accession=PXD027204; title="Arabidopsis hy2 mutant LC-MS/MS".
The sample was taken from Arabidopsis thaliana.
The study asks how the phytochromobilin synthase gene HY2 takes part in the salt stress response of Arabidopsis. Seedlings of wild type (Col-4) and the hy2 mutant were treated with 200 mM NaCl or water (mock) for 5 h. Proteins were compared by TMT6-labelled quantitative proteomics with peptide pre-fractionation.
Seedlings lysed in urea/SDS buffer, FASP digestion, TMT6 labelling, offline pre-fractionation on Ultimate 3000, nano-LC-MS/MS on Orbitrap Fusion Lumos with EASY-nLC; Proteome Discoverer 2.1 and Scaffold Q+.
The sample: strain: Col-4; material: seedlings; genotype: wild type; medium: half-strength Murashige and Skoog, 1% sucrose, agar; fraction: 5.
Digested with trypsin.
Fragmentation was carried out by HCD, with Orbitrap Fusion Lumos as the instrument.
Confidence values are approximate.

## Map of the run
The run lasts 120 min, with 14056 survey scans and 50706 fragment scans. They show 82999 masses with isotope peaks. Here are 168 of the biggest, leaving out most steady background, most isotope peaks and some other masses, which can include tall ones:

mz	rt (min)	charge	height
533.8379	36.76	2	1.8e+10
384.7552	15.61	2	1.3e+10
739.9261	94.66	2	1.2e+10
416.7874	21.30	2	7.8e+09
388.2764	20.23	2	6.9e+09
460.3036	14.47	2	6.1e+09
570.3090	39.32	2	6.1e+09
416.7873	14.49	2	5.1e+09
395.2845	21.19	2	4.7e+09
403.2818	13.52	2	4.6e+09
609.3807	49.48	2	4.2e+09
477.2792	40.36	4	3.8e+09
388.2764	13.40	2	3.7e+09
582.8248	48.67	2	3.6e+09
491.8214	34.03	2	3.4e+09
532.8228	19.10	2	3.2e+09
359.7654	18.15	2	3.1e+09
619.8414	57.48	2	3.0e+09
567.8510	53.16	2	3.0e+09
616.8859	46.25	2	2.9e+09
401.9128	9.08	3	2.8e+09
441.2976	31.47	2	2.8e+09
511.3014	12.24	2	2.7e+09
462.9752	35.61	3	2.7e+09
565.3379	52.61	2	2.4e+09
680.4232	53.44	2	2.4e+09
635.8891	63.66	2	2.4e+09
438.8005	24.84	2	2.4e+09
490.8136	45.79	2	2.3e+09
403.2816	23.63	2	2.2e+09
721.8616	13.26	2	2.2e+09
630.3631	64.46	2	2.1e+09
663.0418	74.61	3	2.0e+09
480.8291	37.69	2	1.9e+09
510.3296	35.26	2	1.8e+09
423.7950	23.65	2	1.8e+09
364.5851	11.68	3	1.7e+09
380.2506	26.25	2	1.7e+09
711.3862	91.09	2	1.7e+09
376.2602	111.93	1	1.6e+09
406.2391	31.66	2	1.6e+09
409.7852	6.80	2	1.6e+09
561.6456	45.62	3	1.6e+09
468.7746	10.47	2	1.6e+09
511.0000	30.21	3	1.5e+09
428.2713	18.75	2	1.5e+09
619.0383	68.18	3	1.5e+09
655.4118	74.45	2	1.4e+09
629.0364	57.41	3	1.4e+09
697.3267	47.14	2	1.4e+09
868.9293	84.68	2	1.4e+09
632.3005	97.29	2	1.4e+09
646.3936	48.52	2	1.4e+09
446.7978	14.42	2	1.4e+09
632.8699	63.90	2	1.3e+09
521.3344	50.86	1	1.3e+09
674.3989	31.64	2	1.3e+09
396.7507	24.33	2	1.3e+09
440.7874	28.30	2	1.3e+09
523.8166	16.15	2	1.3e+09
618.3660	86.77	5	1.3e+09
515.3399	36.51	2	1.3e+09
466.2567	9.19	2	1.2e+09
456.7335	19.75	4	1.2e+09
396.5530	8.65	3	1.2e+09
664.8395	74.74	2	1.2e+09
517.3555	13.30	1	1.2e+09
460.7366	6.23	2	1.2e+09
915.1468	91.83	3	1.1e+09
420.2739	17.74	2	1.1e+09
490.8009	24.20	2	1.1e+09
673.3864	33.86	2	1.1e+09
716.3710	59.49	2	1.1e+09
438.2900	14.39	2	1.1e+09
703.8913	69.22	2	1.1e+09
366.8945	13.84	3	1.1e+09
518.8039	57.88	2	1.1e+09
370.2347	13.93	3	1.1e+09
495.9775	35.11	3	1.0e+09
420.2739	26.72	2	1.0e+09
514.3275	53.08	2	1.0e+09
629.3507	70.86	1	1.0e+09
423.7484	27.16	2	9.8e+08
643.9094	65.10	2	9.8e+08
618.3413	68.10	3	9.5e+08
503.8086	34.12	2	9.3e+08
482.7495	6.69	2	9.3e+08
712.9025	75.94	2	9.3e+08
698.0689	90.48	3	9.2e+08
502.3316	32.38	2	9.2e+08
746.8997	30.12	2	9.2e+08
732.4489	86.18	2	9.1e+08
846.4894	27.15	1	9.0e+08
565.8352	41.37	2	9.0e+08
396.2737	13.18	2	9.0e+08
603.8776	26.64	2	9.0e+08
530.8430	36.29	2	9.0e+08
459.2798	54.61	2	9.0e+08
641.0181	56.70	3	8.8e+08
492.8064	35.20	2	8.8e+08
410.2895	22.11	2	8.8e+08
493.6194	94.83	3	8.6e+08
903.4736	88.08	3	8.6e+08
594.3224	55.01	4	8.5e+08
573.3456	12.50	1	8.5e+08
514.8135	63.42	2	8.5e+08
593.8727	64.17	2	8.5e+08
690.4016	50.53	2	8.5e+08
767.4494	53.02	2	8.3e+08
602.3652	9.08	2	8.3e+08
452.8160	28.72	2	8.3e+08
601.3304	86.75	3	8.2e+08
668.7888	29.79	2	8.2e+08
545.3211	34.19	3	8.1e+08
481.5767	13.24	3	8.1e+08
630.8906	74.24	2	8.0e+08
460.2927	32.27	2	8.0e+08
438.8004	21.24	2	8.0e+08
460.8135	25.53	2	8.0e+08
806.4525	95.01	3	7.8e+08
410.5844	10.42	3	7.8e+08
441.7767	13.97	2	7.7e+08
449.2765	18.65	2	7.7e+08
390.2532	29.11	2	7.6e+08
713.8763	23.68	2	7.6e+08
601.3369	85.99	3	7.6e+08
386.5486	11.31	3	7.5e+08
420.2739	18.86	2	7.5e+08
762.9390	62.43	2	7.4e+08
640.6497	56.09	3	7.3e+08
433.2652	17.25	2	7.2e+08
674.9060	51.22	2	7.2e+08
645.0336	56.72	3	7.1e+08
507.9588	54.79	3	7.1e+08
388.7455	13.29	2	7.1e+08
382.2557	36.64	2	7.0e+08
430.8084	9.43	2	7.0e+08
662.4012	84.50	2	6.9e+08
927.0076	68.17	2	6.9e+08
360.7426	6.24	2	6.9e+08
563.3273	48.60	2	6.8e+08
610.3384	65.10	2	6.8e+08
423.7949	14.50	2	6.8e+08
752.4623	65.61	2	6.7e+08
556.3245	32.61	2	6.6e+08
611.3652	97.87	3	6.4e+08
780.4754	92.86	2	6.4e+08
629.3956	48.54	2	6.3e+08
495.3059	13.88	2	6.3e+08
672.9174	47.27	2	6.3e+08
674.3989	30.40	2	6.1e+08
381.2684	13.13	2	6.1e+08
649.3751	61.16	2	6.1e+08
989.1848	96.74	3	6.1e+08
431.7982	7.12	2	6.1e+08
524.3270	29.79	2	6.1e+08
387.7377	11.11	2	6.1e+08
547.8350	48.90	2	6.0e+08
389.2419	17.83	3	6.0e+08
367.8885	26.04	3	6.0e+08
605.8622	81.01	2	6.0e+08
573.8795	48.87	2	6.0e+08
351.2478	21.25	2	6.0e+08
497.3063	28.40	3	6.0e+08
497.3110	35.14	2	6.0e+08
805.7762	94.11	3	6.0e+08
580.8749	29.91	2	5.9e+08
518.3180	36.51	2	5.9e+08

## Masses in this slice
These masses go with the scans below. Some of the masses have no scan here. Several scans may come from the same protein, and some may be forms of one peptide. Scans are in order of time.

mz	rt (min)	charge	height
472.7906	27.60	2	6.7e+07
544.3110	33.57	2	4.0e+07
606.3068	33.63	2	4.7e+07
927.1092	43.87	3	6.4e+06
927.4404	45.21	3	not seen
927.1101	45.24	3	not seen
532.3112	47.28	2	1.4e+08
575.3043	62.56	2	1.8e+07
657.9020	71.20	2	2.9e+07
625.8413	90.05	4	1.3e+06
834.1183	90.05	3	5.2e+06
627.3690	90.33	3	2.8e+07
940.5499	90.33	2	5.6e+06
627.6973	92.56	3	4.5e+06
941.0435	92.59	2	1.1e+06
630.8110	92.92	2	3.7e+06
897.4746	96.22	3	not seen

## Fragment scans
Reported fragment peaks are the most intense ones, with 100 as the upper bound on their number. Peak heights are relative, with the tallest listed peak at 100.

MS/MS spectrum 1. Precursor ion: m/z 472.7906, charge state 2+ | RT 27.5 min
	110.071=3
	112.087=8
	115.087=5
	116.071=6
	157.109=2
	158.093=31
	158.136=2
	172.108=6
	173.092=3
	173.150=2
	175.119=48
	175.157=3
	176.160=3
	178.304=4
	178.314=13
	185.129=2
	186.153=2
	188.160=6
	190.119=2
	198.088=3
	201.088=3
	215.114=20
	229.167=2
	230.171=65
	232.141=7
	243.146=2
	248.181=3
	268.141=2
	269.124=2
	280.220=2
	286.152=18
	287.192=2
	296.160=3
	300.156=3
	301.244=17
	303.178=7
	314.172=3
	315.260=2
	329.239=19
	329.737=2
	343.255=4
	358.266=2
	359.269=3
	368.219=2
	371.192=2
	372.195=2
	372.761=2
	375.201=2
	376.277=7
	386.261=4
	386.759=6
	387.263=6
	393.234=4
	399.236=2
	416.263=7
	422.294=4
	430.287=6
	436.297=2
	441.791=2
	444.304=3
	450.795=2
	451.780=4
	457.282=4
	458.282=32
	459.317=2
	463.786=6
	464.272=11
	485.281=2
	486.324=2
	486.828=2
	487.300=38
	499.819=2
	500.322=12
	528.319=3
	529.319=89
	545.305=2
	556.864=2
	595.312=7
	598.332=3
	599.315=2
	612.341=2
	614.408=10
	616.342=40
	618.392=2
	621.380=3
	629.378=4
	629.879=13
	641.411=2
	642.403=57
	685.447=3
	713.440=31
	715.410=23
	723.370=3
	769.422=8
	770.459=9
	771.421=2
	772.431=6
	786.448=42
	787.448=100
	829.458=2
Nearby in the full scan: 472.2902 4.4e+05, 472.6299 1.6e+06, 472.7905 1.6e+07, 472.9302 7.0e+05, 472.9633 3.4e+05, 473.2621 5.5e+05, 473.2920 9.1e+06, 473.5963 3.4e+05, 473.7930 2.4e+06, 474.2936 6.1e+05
Matched peaks: 529.319 -> b3; 230.171 -> intact tag; 642.403 -> b4; 175.119 -> y1; 616.342 -> y6; 487.300 -> y5; 458.282 -> b2; 713.440 -> b5; 158.093 -> y1-NH3; 215.114 -> y2-NH3; 329.239 -> b1; 286.152 -> y3-NH3; 301.244 -> a1; 464.272 -> prec-NH3 2+; 614.408 -> a4; 770.459 -> b6; 112.087 -> Imm-R-NH3; 416.263 -> y4; 232.141 -> y2; 303.178 -> y3; 463.786 -> prec-H2O 2+; 430.287 -> a2; 201.088 -> internal EA; 173.092 -> internal EA-CO; 296.160 -> internal EAI-H2O; 598.332 -> y6-H2O; 314.172 -> internal EAI; 685.447 -> a5; 599.315 -> y6-NH3; 399.236 -> y4-NH3; 185.129 -> internal AI; 157.109 -> y1-H2O
Peptide: [TMT6plex]-VEAIAGR
Est. probability: 99%
Also possible: -

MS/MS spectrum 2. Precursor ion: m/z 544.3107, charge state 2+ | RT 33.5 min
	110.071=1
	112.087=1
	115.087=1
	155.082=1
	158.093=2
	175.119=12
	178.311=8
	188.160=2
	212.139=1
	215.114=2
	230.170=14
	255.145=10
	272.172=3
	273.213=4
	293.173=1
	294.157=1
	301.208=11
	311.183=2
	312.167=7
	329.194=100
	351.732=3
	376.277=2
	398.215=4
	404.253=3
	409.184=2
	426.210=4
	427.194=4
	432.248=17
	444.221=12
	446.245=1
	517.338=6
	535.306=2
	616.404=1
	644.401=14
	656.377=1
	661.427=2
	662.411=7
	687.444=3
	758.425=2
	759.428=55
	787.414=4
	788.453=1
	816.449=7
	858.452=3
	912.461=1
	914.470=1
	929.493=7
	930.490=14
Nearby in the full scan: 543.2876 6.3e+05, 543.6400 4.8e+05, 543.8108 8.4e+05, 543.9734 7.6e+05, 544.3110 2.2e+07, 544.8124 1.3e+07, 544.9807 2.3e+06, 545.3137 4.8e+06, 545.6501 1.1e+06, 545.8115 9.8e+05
Matched peaks: 329.194 -> y3; 759.428 -> b5; 432.248 -> b2; 644.401 -> b4; 230.170 -> intact tag; 444.221 -> y4; 175.119 -> y1; 301.208 -> b1; 255.145 -> y2-NH3; 816.449 -> b6; 312.167 -> y3-NH3; 517.338 -> a3; 273.213 -> a1; 427.194 -> y4-NH3; 787.414 -> y7; 426.210 -> y4-H2O; 272.172 -> y2; 404.253 -> a2; 535.306 -> prec-H2O 2+; 311.183 -> y3-H2O; 158.093 -> y1-NH3; 155.082 -> internal GP; 616.404 -> a4; 112.087 -> Imm-R-NH3; 788.453 -> a6; 656.377 -> y6
Peptide: [TMT6plex]-AMIVN[Deamidated]GPR
Est. probability: 99%
Also possible: -

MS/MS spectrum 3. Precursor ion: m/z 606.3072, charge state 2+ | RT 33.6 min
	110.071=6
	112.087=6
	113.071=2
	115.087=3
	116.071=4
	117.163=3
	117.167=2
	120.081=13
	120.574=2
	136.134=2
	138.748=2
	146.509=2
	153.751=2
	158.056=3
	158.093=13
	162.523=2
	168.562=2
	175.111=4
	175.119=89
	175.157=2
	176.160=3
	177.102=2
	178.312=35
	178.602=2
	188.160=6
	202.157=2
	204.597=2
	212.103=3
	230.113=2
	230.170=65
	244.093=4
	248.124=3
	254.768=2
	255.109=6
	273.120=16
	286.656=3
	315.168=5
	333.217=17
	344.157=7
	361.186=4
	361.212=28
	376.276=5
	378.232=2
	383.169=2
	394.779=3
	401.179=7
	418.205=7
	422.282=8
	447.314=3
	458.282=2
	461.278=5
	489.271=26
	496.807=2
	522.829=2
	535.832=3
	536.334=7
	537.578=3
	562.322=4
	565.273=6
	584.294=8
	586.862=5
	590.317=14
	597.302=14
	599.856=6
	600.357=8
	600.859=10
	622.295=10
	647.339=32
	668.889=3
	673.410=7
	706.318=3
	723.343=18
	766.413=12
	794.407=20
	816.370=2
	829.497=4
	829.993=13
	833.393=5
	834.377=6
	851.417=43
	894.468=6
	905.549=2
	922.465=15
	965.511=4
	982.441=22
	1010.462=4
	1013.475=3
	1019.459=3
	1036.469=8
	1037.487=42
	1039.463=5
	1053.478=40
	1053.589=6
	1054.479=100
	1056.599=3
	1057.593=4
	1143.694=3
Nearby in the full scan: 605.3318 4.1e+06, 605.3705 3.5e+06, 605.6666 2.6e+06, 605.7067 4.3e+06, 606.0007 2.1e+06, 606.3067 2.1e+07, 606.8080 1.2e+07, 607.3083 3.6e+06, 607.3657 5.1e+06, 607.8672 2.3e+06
Matched peaks: 175.119 -> y1; 230.170 -> intact tag; 1037.487 -> b8; 647.339 -> b4; 361.212 -> b1; 489.271 -> b2; 794.407 -> b5; 723.343 -> y7; 333.217 -> a1; 273.120 -> y2-NH3; 922.465 -> b7; 597.302 -> prec-H2O 2+; 590.317 -> b3; 120.081 -> Imm-F; 158.093 -> y1-NH3; 766.413 -> a5; 622.295 -> y6; 401.179 -> y4-NH3; 418.205 -> y4; 344.157 -> y3-NH3; 834.377 -> y8-NH3; 894.468 -> a7; 565.273 -> y5; 112.087 -> Imm-R-NH3; 461.278 -> a2; 833.393 -> y8-H2O; 361.186 -> y3; 244.093 -> internal GAD; 562.322 -> a3; 706.318 -> y7-NH3; 212.103 -> internal QT-H2O; 230.113 -> internal QT
Peptide: [TMT6plex]-MQTGFGADR
Est. probability: 99%
Also possible: -

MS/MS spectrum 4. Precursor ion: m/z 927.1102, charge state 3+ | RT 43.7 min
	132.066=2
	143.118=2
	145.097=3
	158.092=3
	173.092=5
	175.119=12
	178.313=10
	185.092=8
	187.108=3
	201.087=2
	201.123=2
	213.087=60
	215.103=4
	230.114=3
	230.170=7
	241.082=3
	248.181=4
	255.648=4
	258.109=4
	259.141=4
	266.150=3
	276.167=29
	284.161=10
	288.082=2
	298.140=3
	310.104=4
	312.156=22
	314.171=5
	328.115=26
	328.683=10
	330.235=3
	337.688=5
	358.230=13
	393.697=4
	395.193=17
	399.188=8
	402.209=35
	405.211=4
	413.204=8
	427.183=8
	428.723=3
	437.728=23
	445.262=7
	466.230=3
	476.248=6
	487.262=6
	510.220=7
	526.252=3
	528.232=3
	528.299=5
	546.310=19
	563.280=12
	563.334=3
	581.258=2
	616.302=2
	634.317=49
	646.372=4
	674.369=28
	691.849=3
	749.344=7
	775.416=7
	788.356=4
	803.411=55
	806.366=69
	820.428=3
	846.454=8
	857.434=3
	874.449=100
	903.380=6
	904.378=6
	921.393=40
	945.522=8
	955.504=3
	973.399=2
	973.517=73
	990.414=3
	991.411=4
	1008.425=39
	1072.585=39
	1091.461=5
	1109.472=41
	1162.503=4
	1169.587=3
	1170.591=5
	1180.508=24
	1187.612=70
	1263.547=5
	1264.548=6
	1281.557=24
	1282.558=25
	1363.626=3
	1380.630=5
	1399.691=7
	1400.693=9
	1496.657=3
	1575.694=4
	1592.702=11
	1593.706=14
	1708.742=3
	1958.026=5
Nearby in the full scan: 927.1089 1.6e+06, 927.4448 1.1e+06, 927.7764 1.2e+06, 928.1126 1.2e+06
Matched peaks: 874.449 -> b6; 973.517 -> b7; 1187.612 -> b9; 806.366 -> y8; 213.087 -> internal DP; 803.411 -> b5; 634.317 -> y6; 1109.472 -> y11; 921.393 -> y9; 1072.585 -> b8; 1008.425 -> y10; 276.167 -> y2; 674.369 -> b4; 328.115 -> internal DPD; 1282.558 -> y13 iso1; 1180.508 -> y12; 1281.557 -> y13; 312.156 -> internal VDP; 546.310 -> b3; 1593.706 -> y16 iso1; 358.230 -> b1; 175.119 -> y1; 563.280 -> y5; 1592.702 -> y16; 1400.693 -> b11 iso1; 846.454 -> a6; 185.092 -> internal DP-CO; 413.204 -> internal PDVT; 945.522 -> a7; 427.183 -> internal VDPD; 230.170 -> intact tag; 445.262 -> b2; 1399.691 -> b11; 775.416 -> a5; 749.344 -> y7; 1264.548 -> y13-H2O iso1; 904.378 -> y9-H2O iso1; 476.248 -> y4; 903.380 -> y9-H2O; 173.092 -> internal TA; 1380.630 -> y14; 1170.591 -> b9-NH3; 1091.461 -> y11-H2O; 528.299 -> b3-H2O; 1263.547 -> y13-H2O; 314.171 -> internal VVD; 1162.503 -> y12-H2O; 1575.694 -> y16-NH3; 258.109 -> internal QE; 646.372 -> a4; 405.211 -> y3; 215.103 -> internal VD; 259.141 -> y2-NH3; 788.356 -> y8-H2O; 158.092 -> y1-NH3; 330.235 -> a1; 187.108 -> internal VD-CO; 990.414 -> y10-H2O; 230.114 -> y4-NH3 2+; 955.504 -> b7-H2O; 145.097 -> internal TA-CO; 201.123 -> internal VT; 201.087 -> internal EA; 616.302 -> y6-H2O; 288.082 -> internal N[Deamidated]GD
Peptide: [TMT6plex]-QSTQEAVVDPDVTATSN[Deamidated]GDASAETR
Est. probability: 99%
Also possible: -

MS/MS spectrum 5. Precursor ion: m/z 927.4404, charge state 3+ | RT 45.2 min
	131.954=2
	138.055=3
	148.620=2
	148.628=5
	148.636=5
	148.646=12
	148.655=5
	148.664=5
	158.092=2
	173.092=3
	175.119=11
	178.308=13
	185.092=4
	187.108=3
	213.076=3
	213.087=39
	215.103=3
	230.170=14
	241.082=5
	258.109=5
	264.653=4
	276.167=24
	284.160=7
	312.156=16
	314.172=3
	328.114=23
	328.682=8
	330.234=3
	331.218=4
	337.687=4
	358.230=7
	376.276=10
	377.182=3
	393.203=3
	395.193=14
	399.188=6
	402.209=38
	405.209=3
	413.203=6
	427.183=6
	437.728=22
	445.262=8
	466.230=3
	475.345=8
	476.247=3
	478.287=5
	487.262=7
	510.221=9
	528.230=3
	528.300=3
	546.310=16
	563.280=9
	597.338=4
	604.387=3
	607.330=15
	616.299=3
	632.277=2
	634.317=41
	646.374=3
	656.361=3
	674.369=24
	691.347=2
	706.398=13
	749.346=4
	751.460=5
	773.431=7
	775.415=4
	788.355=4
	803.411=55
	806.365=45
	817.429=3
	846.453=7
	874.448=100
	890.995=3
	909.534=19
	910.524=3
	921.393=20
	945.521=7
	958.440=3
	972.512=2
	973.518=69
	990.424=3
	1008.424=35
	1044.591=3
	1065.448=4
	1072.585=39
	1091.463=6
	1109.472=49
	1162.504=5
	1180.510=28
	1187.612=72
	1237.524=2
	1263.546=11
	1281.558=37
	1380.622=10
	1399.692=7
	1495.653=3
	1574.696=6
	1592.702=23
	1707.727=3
Matched peaks: 874.448 -> b6; 1187.612 -> b9; 973.518 -> b7; 803.411 -> b5; 1109.472 -> y11; 806.365 -> y8; 634.317 -> y6; 213.087 -> internal DP; 1072.585 -> b8; 1281.558 -> y13; 1008.424 -> y10; 1180.510 -> y12; 276.167 -> y2; 674.369 -> b4; 1592.702 -> y16; 328.114 -> internal DPD; 921.393 -> y9; 312.156 -> internal VDP; 546.310 -> b3; 230.170 -> intact tag; 1263.546 -> y13-H2O; 175.119 -> y1; 1380.622 -> y14; 563.280 -> y5; 445.262 -> b2; 358.230 -> b1; 945.521 -> a7; 1399.692 -> b11; 846.453 -> a6; 427.183 -> internal VDPD; 413.203 -> internal PDVT; 1574.696 -> y16-H2O; 1091.463 -> y11-H2O; 1162.504 -> y12-H2O; 258.109 -> internal QE; 185.092 -> internal DP-CO; 749.346 -> y7; 775.415 -> a5; 788.355 -> y8-H2O; 528.300 -> b3-H2O; 173.092 -> internal TA; 646.374 -> a4; 1044.591 -> a8; 314.172 -> internal VVD; 656.361 -> b4-H2O; 330.234 -> a1; 187.108 -> internal VD-CO; 476.247 -> y4; 1707.727 -> y17; 1495.653 -> y15; 405.209 -> y3; 215.103 -> internal VD; 632.277 -> y13-H2O 2+; 158.092 -> y1-NH3
Peptide: [TMT6plex]-QSTQEAVVDPDVTATSN[Deamidated]GDASAETR isolated at M+1
Est. probability: 90%
Also possible: -

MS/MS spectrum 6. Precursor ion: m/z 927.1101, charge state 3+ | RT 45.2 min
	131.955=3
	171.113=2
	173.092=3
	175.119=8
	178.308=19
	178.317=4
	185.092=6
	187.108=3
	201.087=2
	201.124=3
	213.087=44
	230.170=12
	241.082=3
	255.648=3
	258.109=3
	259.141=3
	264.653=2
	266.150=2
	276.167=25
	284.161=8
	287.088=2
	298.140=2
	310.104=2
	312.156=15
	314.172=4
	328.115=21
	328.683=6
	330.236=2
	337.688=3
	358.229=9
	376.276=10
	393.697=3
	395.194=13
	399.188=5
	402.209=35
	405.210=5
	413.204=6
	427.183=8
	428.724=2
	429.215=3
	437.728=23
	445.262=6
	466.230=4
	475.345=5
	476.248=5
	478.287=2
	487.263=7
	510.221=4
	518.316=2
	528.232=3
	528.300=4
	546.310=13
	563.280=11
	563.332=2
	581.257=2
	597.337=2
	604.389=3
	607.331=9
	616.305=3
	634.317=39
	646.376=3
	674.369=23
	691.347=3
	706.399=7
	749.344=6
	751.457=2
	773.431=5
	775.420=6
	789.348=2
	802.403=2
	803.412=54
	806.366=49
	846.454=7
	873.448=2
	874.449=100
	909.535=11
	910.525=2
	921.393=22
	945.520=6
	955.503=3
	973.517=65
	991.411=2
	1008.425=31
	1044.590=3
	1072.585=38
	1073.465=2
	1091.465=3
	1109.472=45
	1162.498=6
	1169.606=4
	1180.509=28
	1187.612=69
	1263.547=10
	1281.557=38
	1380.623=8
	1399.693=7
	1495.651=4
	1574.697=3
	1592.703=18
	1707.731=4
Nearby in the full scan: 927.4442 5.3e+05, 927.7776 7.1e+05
The same precursor as scan 4, but 2 min later. Recurring here: that scan's y8, y9, y10, y11, y12, y13, y14 and y16.
Matched peaks: 874.449 -> b6; 1187.612 -> b9; 973.517 -> b7; 803.412 -> b5; 806.366 -> y8; 1109.472 -> y11; 213.087 -> internal DP; 634.317 -> y6; 1072.585 -> b8; 1281.557 -> y13; 1008.425 -> y10; 1180.509 -> y12; 276.167 -> y2; 674.369 -> b4; 921.393 -> y9; 328.115 -> internal DPD; 1592.703 -> y16; 312.156 -> internal VDP; 546.310 -> b3; 230.170 -> intact tag; 563.280 -> y5; 1263.547 -> y13-H2O; 358.229 -> b1; 175.119 -> y1; 1380.623 -> y14; 427.183 -> internal VDPD; 1399.693 -> b11; 846.454 -> a6; 413.204 -> internal PDVT; 945.520 -> a7; 1162.498 -> y12-H2O; 749.344 -> y7; 445.262 -> b2; 185.092 -> internal DP-CO; 775.420 -> a5; 476.248 -> y4; 405.210 -> y3; 314.172 -> internal VVD; 528.300 -> b3-H2O; 1495.651 -> y15; 1707.731 -> y17; 1169.606 -> b9-H2O; 1091.465 -> y11-H2O; 259.141 -> y2-NH3; 173.092 -> internal TA; 258.109 -> internal QE; 1044.590 -> a8; 955.503 -> b7-H2O; 1574.697 -> y16-H2O; 646.376 -> a4; 616.305 -> y6-H2O; 201.124 -> internal VT; 171.113 -> internal AV; 330.236 -> a1; 518.316 -> a3; 201.087 -> internal EA
Peptide: [TMT6plex]-QSTQEAVVDPDVTATSN[Deamidated]GDASAETR
Est. probability: 99%
Also possible: -

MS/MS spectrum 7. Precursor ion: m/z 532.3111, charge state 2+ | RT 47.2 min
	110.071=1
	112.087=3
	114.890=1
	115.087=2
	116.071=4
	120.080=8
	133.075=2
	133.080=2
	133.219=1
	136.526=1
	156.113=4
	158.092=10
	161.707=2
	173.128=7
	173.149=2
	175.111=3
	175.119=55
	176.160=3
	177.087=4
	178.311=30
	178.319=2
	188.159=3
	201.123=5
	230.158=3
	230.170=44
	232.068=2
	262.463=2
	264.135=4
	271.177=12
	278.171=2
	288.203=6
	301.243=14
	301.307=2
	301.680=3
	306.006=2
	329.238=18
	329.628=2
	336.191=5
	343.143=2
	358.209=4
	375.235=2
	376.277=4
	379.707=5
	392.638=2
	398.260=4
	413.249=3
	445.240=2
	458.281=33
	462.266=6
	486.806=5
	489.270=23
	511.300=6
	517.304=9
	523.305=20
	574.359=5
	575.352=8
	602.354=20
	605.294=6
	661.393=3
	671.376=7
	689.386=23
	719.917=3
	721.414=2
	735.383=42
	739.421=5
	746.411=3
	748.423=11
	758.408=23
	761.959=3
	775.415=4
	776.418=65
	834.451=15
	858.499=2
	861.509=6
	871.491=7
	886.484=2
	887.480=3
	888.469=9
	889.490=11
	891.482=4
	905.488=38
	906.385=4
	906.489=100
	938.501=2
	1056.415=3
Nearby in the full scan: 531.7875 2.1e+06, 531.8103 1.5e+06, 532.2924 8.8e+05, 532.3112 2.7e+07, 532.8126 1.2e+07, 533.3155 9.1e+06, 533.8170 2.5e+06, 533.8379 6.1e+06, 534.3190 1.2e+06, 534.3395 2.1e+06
Matched peaks: 776.418 -> b5; 175.119 -> y1; 230.170 -> intact tag; 735.383 -> y6; 758.408 -> b5-H2O; 489.270 -> b2; 689.386 -> b4; 602.354 -> b3; 523.305 -> prec-H2O 2+; 329.238 -> b1; 301.243 -> a1; 271.177 -> y2-NH3; 748.423 -> a5; 158.092 -> y1-NH3; 575.352 -> y5; 871.491 -> b6-H2O; 671.376 -> b4-H2O; 173.128 -> internal LS-CO; 462.266 -> y4; 288.203 -> y2; 574.359 -> a3; 201.123 -> internal LS; 358.209 -> y3-NH3; 661.393 -> a4; 112.087 -> Imm-R-NH3; 445.240 -> y4-NH3; 375.235 -> y3
Peptide: [TMT6plex]-VC[Carbamidomethyl]LSSIR
Est. probability: 99%
Also possible: -

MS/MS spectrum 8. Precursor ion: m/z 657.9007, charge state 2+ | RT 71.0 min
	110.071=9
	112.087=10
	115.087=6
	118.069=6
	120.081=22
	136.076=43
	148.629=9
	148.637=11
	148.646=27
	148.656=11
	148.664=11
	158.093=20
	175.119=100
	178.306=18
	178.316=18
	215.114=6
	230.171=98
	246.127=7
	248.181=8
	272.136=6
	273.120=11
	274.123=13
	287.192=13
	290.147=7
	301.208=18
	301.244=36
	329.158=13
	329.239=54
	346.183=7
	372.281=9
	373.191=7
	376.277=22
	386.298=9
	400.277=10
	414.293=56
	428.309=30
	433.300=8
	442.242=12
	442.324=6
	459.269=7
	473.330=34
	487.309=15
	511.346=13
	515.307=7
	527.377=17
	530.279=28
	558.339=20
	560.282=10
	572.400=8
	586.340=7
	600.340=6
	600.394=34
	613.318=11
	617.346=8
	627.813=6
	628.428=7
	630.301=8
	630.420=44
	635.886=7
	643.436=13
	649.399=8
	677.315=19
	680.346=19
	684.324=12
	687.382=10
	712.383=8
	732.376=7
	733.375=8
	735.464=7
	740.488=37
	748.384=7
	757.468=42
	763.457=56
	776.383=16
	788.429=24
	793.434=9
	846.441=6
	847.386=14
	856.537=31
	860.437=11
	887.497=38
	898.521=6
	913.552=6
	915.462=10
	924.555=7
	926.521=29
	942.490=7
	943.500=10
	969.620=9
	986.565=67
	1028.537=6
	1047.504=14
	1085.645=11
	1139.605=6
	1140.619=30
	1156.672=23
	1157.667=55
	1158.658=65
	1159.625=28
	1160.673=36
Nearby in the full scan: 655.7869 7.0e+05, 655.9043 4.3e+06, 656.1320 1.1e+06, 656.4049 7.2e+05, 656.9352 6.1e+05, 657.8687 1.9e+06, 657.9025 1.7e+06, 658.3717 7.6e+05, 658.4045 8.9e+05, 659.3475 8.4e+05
Matched peaks: 175.119 -> y1; 230.171 -> intact tag; 986.565 -> y10; 329.239 -> b1; 757.468 -> b5; 887.497 -> y9; 301.244 -> a1; 856.537 -> b6; 428.309 -> b2; 788.429 -> y8; 558.339 -> y6; 158.093 -> y1-NH3; 527.377 -> b3; 329.158 -> y4-NH3; 442.242 -> y5-NH3; 687.382 -> y7; 112.087 -> Imm-R-NH3; 969.620 -> b7; 628.428 -> b4; 346.183 -> y4; 459.269 -> y5; 272.136 -> y3-NH3; 215.114 -> y2-NH3
Peptide: [TMT6plex]-VVVTEVLGGGR
Est. probability: 99%
Also possible: -
Looks chimeric with: [TMT6plex]-GLSLYYVDR/2 at m/z 657.87, with 290.147 -> y2; 400.277 -> b2; 487.309 -> b3; 600.394 -> b4; 763.457 -> b5; 915.462 -> y7; 926.521 -> b6; 1140.619 -> b8

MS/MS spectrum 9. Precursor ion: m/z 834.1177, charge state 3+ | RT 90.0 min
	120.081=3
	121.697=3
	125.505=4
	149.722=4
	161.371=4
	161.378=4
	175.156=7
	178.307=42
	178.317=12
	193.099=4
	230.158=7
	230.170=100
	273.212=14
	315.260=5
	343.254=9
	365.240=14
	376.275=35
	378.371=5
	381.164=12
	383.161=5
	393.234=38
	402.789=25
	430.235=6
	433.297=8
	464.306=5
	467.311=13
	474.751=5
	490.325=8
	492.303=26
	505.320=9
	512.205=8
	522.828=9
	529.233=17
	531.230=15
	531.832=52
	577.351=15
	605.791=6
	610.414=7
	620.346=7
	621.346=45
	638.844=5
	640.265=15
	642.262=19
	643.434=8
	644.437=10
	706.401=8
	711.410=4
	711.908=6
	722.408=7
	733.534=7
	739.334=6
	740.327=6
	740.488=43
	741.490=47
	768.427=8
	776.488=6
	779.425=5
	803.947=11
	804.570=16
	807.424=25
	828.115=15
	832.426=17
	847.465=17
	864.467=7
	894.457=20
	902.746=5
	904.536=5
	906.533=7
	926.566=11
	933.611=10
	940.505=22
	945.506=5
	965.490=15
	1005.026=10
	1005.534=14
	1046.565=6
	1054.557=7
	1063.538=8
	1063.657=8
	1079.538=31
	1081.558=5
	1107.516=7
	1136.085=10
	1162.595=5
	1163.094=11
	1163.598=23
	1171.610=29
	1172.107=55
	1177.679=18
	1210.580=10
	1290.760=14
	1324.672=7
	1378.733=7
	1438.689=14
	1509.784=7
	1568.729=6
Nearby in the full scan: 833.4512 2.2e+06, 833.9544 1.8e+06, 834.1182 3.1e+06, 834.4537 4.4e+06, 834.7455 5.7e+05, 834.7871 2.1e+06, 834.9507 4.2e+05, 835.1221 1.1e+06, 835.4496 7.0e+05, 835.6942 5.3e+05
Matched peaks: 230.170 -> intact tag; 531.832 -> y5 2+; 621.346 -> b3; 393.234 -> b1; 376.275 -> y1; 1079.538 -> b7; 492.303 -> b2; 807.424 -> b4; 402.789 -> y3 2+; 940.505 -> y12 2+; 894.457 -> b5; 1177.679 -> y6; 847.465 -> y11 2+; 804.570 -> y3; 965.490 -> b6; 828.115 -> prec-H2O 3+; 1438.689 -> b10; 1005.534 -> y13 2+ iso1; 365.240 -> a1; 1290.760 -> y7; 467.311 -> y4 2+; 803.947 -> y10 2+; 933.611 -> y4; 1210.580 -> b8; 1005.026 -> y13 2+; 522.828 -> y5-H2O 2+; 768.427 -> y9 2+; 1054.557 -> y14 2+; 733.534 -> y2; 711.908 -> y8 2+ iso1; 464.306 -> a2; 779.425 -> a4; 711.410 -> y8 2+
Peptide: [TMT6plex]-YVEWSANMLDEEAK[TMT6plex]K[TMT6plex]
Est. probability: 99%
Also possible: -
Looks chimeric with: [TMT6plex]-LFMTLPDDEK[TMT6plex]/2 at m/z 833.96, with 490.325 -> b2; 505.320 -> y2; 620.346 -> y3; 722.408 -> b4; 832.426 -> y5; 945.506 -> y6; 1046.565 -> y7; 1162.595 -> b8; 1324.672 -> y9

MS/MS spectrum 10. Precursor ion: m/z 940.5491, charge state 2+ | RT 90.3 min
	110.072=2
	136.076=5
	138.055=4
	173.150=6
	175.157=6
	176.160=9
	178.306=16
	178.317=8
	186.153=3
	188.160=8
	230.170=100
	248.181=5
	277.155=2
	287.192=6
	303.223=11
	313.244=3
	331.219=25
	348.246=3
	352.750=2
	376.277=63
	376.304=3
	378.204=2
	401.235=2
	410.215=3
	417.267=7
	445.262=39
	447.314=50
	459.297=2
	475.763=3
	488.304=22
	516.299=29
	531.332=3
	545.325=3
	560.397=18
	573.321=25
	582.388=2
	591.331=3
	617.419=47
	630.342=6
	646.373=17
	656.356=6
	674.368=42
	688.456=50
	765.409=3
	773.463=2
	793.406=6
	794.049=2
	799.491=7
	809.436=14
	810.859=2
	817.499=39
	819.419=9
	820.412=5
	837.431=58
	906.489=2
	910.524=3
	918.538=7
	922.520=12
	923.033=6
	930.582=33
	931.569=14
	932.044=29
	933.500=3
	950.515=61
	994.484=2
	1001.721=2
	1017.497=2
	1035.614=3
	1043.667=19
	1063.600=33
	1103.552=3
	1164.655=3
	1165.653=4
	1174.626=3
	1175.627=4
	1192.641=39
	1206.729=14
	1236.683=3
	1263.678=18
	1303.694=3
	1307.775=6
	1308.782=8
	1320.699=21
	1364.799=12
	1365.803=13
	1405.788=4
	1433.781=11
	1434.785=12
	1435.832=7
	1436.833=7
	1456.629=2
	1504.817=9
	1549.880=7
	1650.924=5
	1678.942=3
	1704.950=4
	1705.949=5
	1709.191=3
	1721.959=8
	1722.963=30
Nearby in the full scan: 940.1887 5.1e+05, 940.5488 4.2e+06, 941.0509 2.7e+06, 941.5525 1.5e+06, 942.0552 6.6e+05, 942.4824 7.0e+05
Matched peaks: 230.170 -> intact tag; 376.277 -> y1; 950.515 -> b7; 837.431 -> b6; 447.314 -> y2; 688.456 -> y5; 617.419 -> y4; 674.368 -> b5; 817.499 -> y6; 1192.641 -> b9; 445.262 -> b2; 930.582 -> y7; 1063.600 -> b8; 516.299 -> b3; 932.044 -> prec-NH3 2+; 331.219 -> b1; 573.321 -> b4; 488.304 -> a3; 1320.699 -> b11; 1043.667 -> y8; 560.397 -> y3; 1263.678 -> b10; 646.373 -> a5; 809.436 -> a6; 1206.729 -> y9; 1365.803 -> y11 iso1; 1364.799 -> y11; 922.520 -> a7; 1434.785 -> b12 iso1; 1433.781 -> b12; 303.223 -> a1; 819.419 -> b6-H2O; 1504.817 -> b13; 1308.782 -> y10 iso1; 799.491 -> y6-H2O; 1436.833 -> y12 iso1; 417.267 -> a2; 1549.880 -> y13; 1435.832 -> y12; 1307.775 -> y10; 656.356 -> b5-H2O; 136.076 -> Imm-Y; 820.412 -> b6-NH3; 1175.627 -> b9-NH3; 1405.788 -> a12; 1165.653 -> a9 iso1; 545.325 -> a4; 1164.655 -> a9; 1174.626 -> b9-H2O; 277.155 -> internal YL; 378.204 -> internal TYL
Peptide: [TMT6plex]-TNAGTYLLEAGLAK[TMT6plex]
Est. probability: 99%
Also possible: -

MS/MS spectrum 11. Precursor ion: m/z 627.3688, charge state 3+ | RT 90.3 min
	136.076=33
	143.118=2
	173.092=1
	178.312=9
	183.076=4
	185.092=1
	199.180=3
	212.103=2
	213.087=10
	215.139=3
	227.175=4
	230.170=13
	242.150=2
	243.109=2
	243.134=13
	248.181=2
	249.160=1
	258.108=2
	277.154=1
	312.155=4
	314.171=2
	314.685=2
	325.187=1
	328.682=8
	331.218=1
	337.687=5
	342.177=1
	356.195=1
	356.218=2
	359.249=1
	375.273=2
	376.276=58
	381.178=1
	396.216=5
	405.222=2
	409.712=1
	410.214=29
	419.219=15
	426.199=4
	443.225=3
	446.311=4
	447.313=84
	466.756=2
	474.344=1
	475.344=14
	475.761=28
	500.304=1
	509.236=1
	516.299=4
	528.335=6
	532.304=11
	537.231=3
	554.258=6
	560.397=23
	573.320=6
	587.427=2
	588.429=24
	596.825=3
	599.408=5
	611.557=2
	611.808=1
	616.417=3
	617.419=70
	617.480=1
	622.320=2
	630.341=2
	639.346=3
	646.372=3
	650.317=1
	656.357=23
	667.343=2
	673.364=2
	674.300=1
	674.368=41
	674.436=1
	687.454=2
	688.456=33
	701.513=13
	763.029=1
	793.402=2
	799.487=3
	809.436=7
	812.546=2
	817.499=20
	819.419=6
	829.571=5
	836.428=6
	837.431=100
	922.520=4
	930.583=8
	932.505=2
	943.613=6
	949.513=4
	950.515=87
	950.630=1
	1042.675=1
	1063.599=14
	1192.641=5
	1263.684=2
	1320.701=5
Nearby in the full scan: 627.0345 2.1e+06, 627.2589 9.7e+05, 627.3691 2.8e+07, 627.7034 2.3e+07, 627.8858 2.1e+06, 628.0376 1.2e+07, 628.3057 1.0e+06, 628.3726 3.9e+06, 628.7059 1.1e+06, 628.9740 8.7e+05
The same neutral mass as scan 10, at another charge and at about the same time. Shared peaks include that scan's b11, y1, y2, y3, y4, y5, y6 and y7.
Matched peaks: 837.431 -> b6; 950.515 -> b7; 447.313 -> y2; 617.419 -> y4; 376.276 -> y1; 674.368 -> b5; 136.076 -> Imm-Y; 688.456 -> y5; 560.397 -> y3; 656.357 -> b5-H2O; 817.499 -> y6; 1063.599 -> b8; 230.170 -> intact tag; 243.134 -> internal LE; 930.583 -> y7; 809.436 -> a6; 819.419 -> b6-H2O; 573.320 -> b4; 599.408 -> y4-H2O; 1192.641 -> b9; 1320.701 -> b11; 922.520 -> a7; 227.175 -> internal LL; 516.299 -> b3; 799.487 -> y6-H2O; 215.139 -> internal LE-CO; 646.372 -> a5; 199.180 -> internal LL-CO; 243.109 -> internal NAG; 356.218 -> internal LLE; 242.150 -> internal AGL; 314.171 -> internal LEA; 932.505 -> b7-H2O; 258.108 -> internal EAG; 1263.684 -> b10; 249.160 -> internal YL-CO; 331.218 -> b1; 277.154 -> internal YL; 359.249 -> y1-NH3
Peptide: [TMT6plex]-TNAGTYLLEAGLAK[TMT6plex]
Est. probability: 99%
Also possible: -

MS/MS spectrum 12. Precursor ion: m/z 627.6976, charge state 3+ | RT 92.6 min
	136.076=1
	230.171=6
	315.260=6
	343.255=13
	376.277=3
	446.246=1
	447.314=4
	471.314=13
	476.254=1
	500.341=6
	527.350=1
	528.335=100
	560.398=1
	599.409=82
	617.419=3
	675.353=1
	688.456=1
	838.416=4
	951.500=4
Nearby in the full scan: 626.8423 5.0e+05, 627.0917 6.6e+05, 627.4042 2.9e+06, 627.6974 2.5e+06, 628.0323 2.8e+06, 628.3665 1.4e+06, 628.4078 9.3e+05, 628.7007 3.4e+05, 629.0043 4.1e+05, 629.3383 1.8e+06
Against scan 11, the neutral mass is about 0.99 Da heavier. The peaks in common include that scan's y1, y2, y3, y4 and y5. Moved by the same mass: that scan's b5 to 675.353, b6 to 838.416, b7 to 951.500.
Matched peaks: 599.409 -> y4-H2O; 230.171 -> intact tag; 951.500 -> b7; 838.416 -> b6; 447.314 -> y2; 617.419 -> y4; 376.277 -> y1; 136.076 -> Imm-Y; 688.456 -> y5; 675.353 -> b5; 560.398 -> y3; 446.246 -> b2
Peptide: [TMT6plex]-TN[Deamidated]AGTYLLEAGLAK[TMT6plex]
Est. probability: 90%
Also possible: -

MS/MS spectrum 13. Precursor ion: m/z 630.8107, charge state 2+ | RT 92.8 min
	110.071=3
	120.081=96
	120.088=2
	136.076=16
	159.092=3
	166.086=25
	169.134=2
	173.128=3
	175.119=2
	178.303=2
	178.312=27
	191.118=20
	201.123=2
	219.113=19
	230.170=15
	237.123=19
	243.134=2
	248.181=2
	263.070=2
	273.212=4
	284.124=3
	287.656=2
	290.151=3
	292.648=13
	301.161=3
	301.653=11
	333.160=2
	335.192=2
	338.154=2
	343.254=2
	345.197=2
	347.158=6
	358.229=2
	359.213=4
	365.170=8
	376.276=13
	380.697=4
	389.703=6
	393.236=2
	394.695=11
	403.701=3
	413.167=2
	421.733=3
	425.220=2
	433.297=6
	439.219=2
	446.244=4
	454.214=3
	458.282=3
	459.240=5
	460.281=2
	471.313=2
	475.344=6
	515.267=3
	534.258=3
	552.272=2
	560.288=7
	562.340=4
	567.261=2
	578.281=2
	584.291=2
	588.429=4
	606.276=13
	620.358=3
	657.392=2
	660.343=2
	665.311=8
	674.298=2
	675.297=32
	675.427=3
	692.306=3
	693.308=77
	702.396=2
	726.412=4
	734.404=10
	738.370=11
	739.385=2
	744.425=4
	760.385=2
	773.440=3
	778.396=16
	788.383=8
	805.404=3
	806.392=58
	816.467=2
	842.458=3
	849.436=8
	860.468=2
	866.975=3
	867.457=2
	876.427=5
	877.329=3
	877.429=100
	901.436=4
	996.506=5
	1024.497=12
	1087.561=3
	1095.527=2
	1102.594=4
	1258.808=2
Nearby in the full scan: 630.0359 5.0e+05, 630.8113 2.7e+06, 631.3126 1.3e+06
Matched peaks: 877.429 -> b6; 120.081 -> Imm-F; 693.308 -> b4; 806.392 -> b5; 675.297 -> b4-H2O; 166.086 -> y1; 237.123 -> y2; 219.113 -> y2-H2O; 778.396 -> a5; 230.170 -> intact tag; 606.276 -> b3; 1024.497 -> b7; 665.311 -> a4; 849.436 -> a6; 788.383 -> b5-H2O; 996.506 -> a7; 446.244 -> b2; 359.213 -> b1; 173.128 -> internal SI-CO; 290.151 -> internal AFA; 1095.527 -> b8; 578.281 -> a3; 201.123 -> internal SI
Peptide: [TMT6plex]-ESC[Carbamidomethyl]SIAFAF
Est. probability: 99%
Also possible: -

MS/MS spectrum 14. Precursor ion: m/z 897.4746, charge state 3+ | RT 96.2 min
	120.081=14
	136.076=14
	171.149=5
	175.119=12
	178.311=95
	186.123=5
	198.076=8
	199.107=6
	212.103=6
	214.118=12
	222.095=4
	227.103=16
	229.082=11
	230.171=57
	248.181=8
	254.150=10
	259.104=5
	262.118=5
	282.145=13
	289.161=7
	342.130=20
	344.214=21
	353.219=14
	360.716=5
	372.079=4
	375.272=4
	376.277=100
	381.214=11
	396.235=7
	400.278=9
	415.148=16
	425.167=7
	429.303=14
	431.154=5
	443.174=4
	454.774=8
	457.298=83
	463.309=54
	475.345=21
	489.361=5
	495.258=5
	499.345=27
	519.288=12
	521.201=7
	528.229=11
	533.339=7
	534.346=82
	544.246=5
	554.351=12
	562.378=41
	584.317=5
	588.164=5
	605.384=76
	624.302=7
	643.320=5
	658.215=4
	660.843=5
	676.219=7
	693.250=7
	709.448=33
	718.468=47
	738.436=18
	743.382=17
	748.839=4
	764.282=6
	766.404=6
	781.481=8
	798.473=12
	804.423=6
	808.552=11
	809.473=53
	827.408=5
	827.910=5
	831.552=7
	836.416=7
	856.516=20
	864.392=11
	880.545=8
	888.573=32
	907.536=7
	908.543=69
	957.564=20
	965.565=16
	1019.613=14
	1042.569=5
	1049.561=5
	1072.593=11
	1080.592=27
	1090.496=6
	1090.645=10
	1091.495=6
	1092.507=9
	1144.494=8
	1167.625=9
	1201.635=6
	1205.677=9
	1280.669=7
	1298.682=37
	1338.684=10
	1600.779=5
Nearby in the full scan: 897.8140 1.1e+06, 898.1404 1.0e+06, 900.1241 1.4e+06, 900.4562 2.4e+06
Matched peaks: 376.277 -> y1; 457.298 -> b2; 534.346 -> y3; 605.384 -> y4; 908.543 -> b7; 230.171 -> intact tag; 463.309 -> y2; 809.473 -> b6; 718.468 -> y5; 888.573 -> y7; 1080.592 -> b9; 344.214 -> b1; 738.436 -> b5; 965.565 -> b8; 1019.613 -> y8; 429.303 -> a2; 120.081 -> Imm-F; 282.145 -> internal PPS; 554.351 -> b3; 1338.684 -> b12; 1090.645 -> y9; 1205.677 -> y10; 1167.625 -> b10; 781.481 -> a6; 880.545 -> a7; 831.552 -> y6; 1600.779 -> b14; 259.104 -> internal SGN; 262.118 -> internal NF
Peptide: [TMT6plex]-NLPPSAVGDSGNFDAMGLLAASK[TMT6plex]
Est. probability: 90%
Also possible: -

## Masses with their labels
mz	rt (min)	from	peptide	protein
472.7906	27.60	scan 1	[TMT6plex]-VEAIAGR	TSN2 (or a close relative)
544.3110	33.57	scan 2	[TMT6plex]-AMIVN[Deamidated]GPR	TSN2
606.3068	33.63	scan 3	[TMT6plex]-MQTGFGADR	TSN2
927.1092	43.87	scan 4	[TMT6plex]-QSTQEAVVDPDVTATSN[Deamidated]GDASAETR	TSN2
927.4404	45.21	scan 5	[TMT6plex]-QSTQEAVVDPDVTATSN[Deamidated]GDASAETR isolated at M+1	TSN2
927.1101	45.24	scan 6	[TMT6plex]-QSTQEAVVDPDVTATSN[Deamidated]GDASAETR	TSN2
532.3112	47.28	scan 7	[TMT6plex]-VC[Carbamidomethyl]LSSIR	TSN2 (or a close relative)
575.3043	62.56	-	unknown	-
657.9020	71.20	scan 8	[TMT6plex]-VVVTEVLGGGR	TSN2 (or a close relative)
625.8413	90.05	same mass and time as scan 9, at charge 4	[TMT6plex]-YVEWSANMLDEEAK[TMT6plex]K[TMT6plex]	TSN2
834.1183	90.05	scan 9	[TMT6plex]-YVEWSANMLDEEAK[TMT6plex]K[TMT6plex]	TSN2
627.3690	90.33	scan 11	[TMT6plex]-TNAGTYLLEAGLAK[TMT6plex]	TSN2
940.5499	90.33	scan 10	[TMT6plex]-TNAGTYLLEAGLAK[TMT6plex]	TSN2
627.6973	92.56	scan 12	[TMT6plex]-TN[Deamidated]AGTYLLEAGLAK[TMT6plex]	TSN2
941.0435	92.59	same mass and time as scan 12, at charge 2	[TMT6plex]-TN[Deamidated]AGTYLLEAGLAK[TMT6plex]	TSN2
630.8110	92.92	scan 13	[TMT6plex]-ESC[Carbamidomethyl]SIAFAF	TSN2
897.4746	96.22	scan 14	[TMT6plex]-NLPPSAVGDSGNFDAMGLLAASK[TMT6plex]	TSN2

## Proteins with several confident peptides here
- Scans 1, 2, 3, 4, 5, 6, 7, 8, 9, 10, 11, 12, 13 and 14: 10 peptides of Ribonuclease TUDOR 2 (TSN2, Q9FLT0). These scans cover residues 88-94, 164-186, 230-254, 335-349, 415-421, 604-612, 665-687, 735-745 and 798-805 of its 985 residues. 3 of the peptides could also come from a close relative.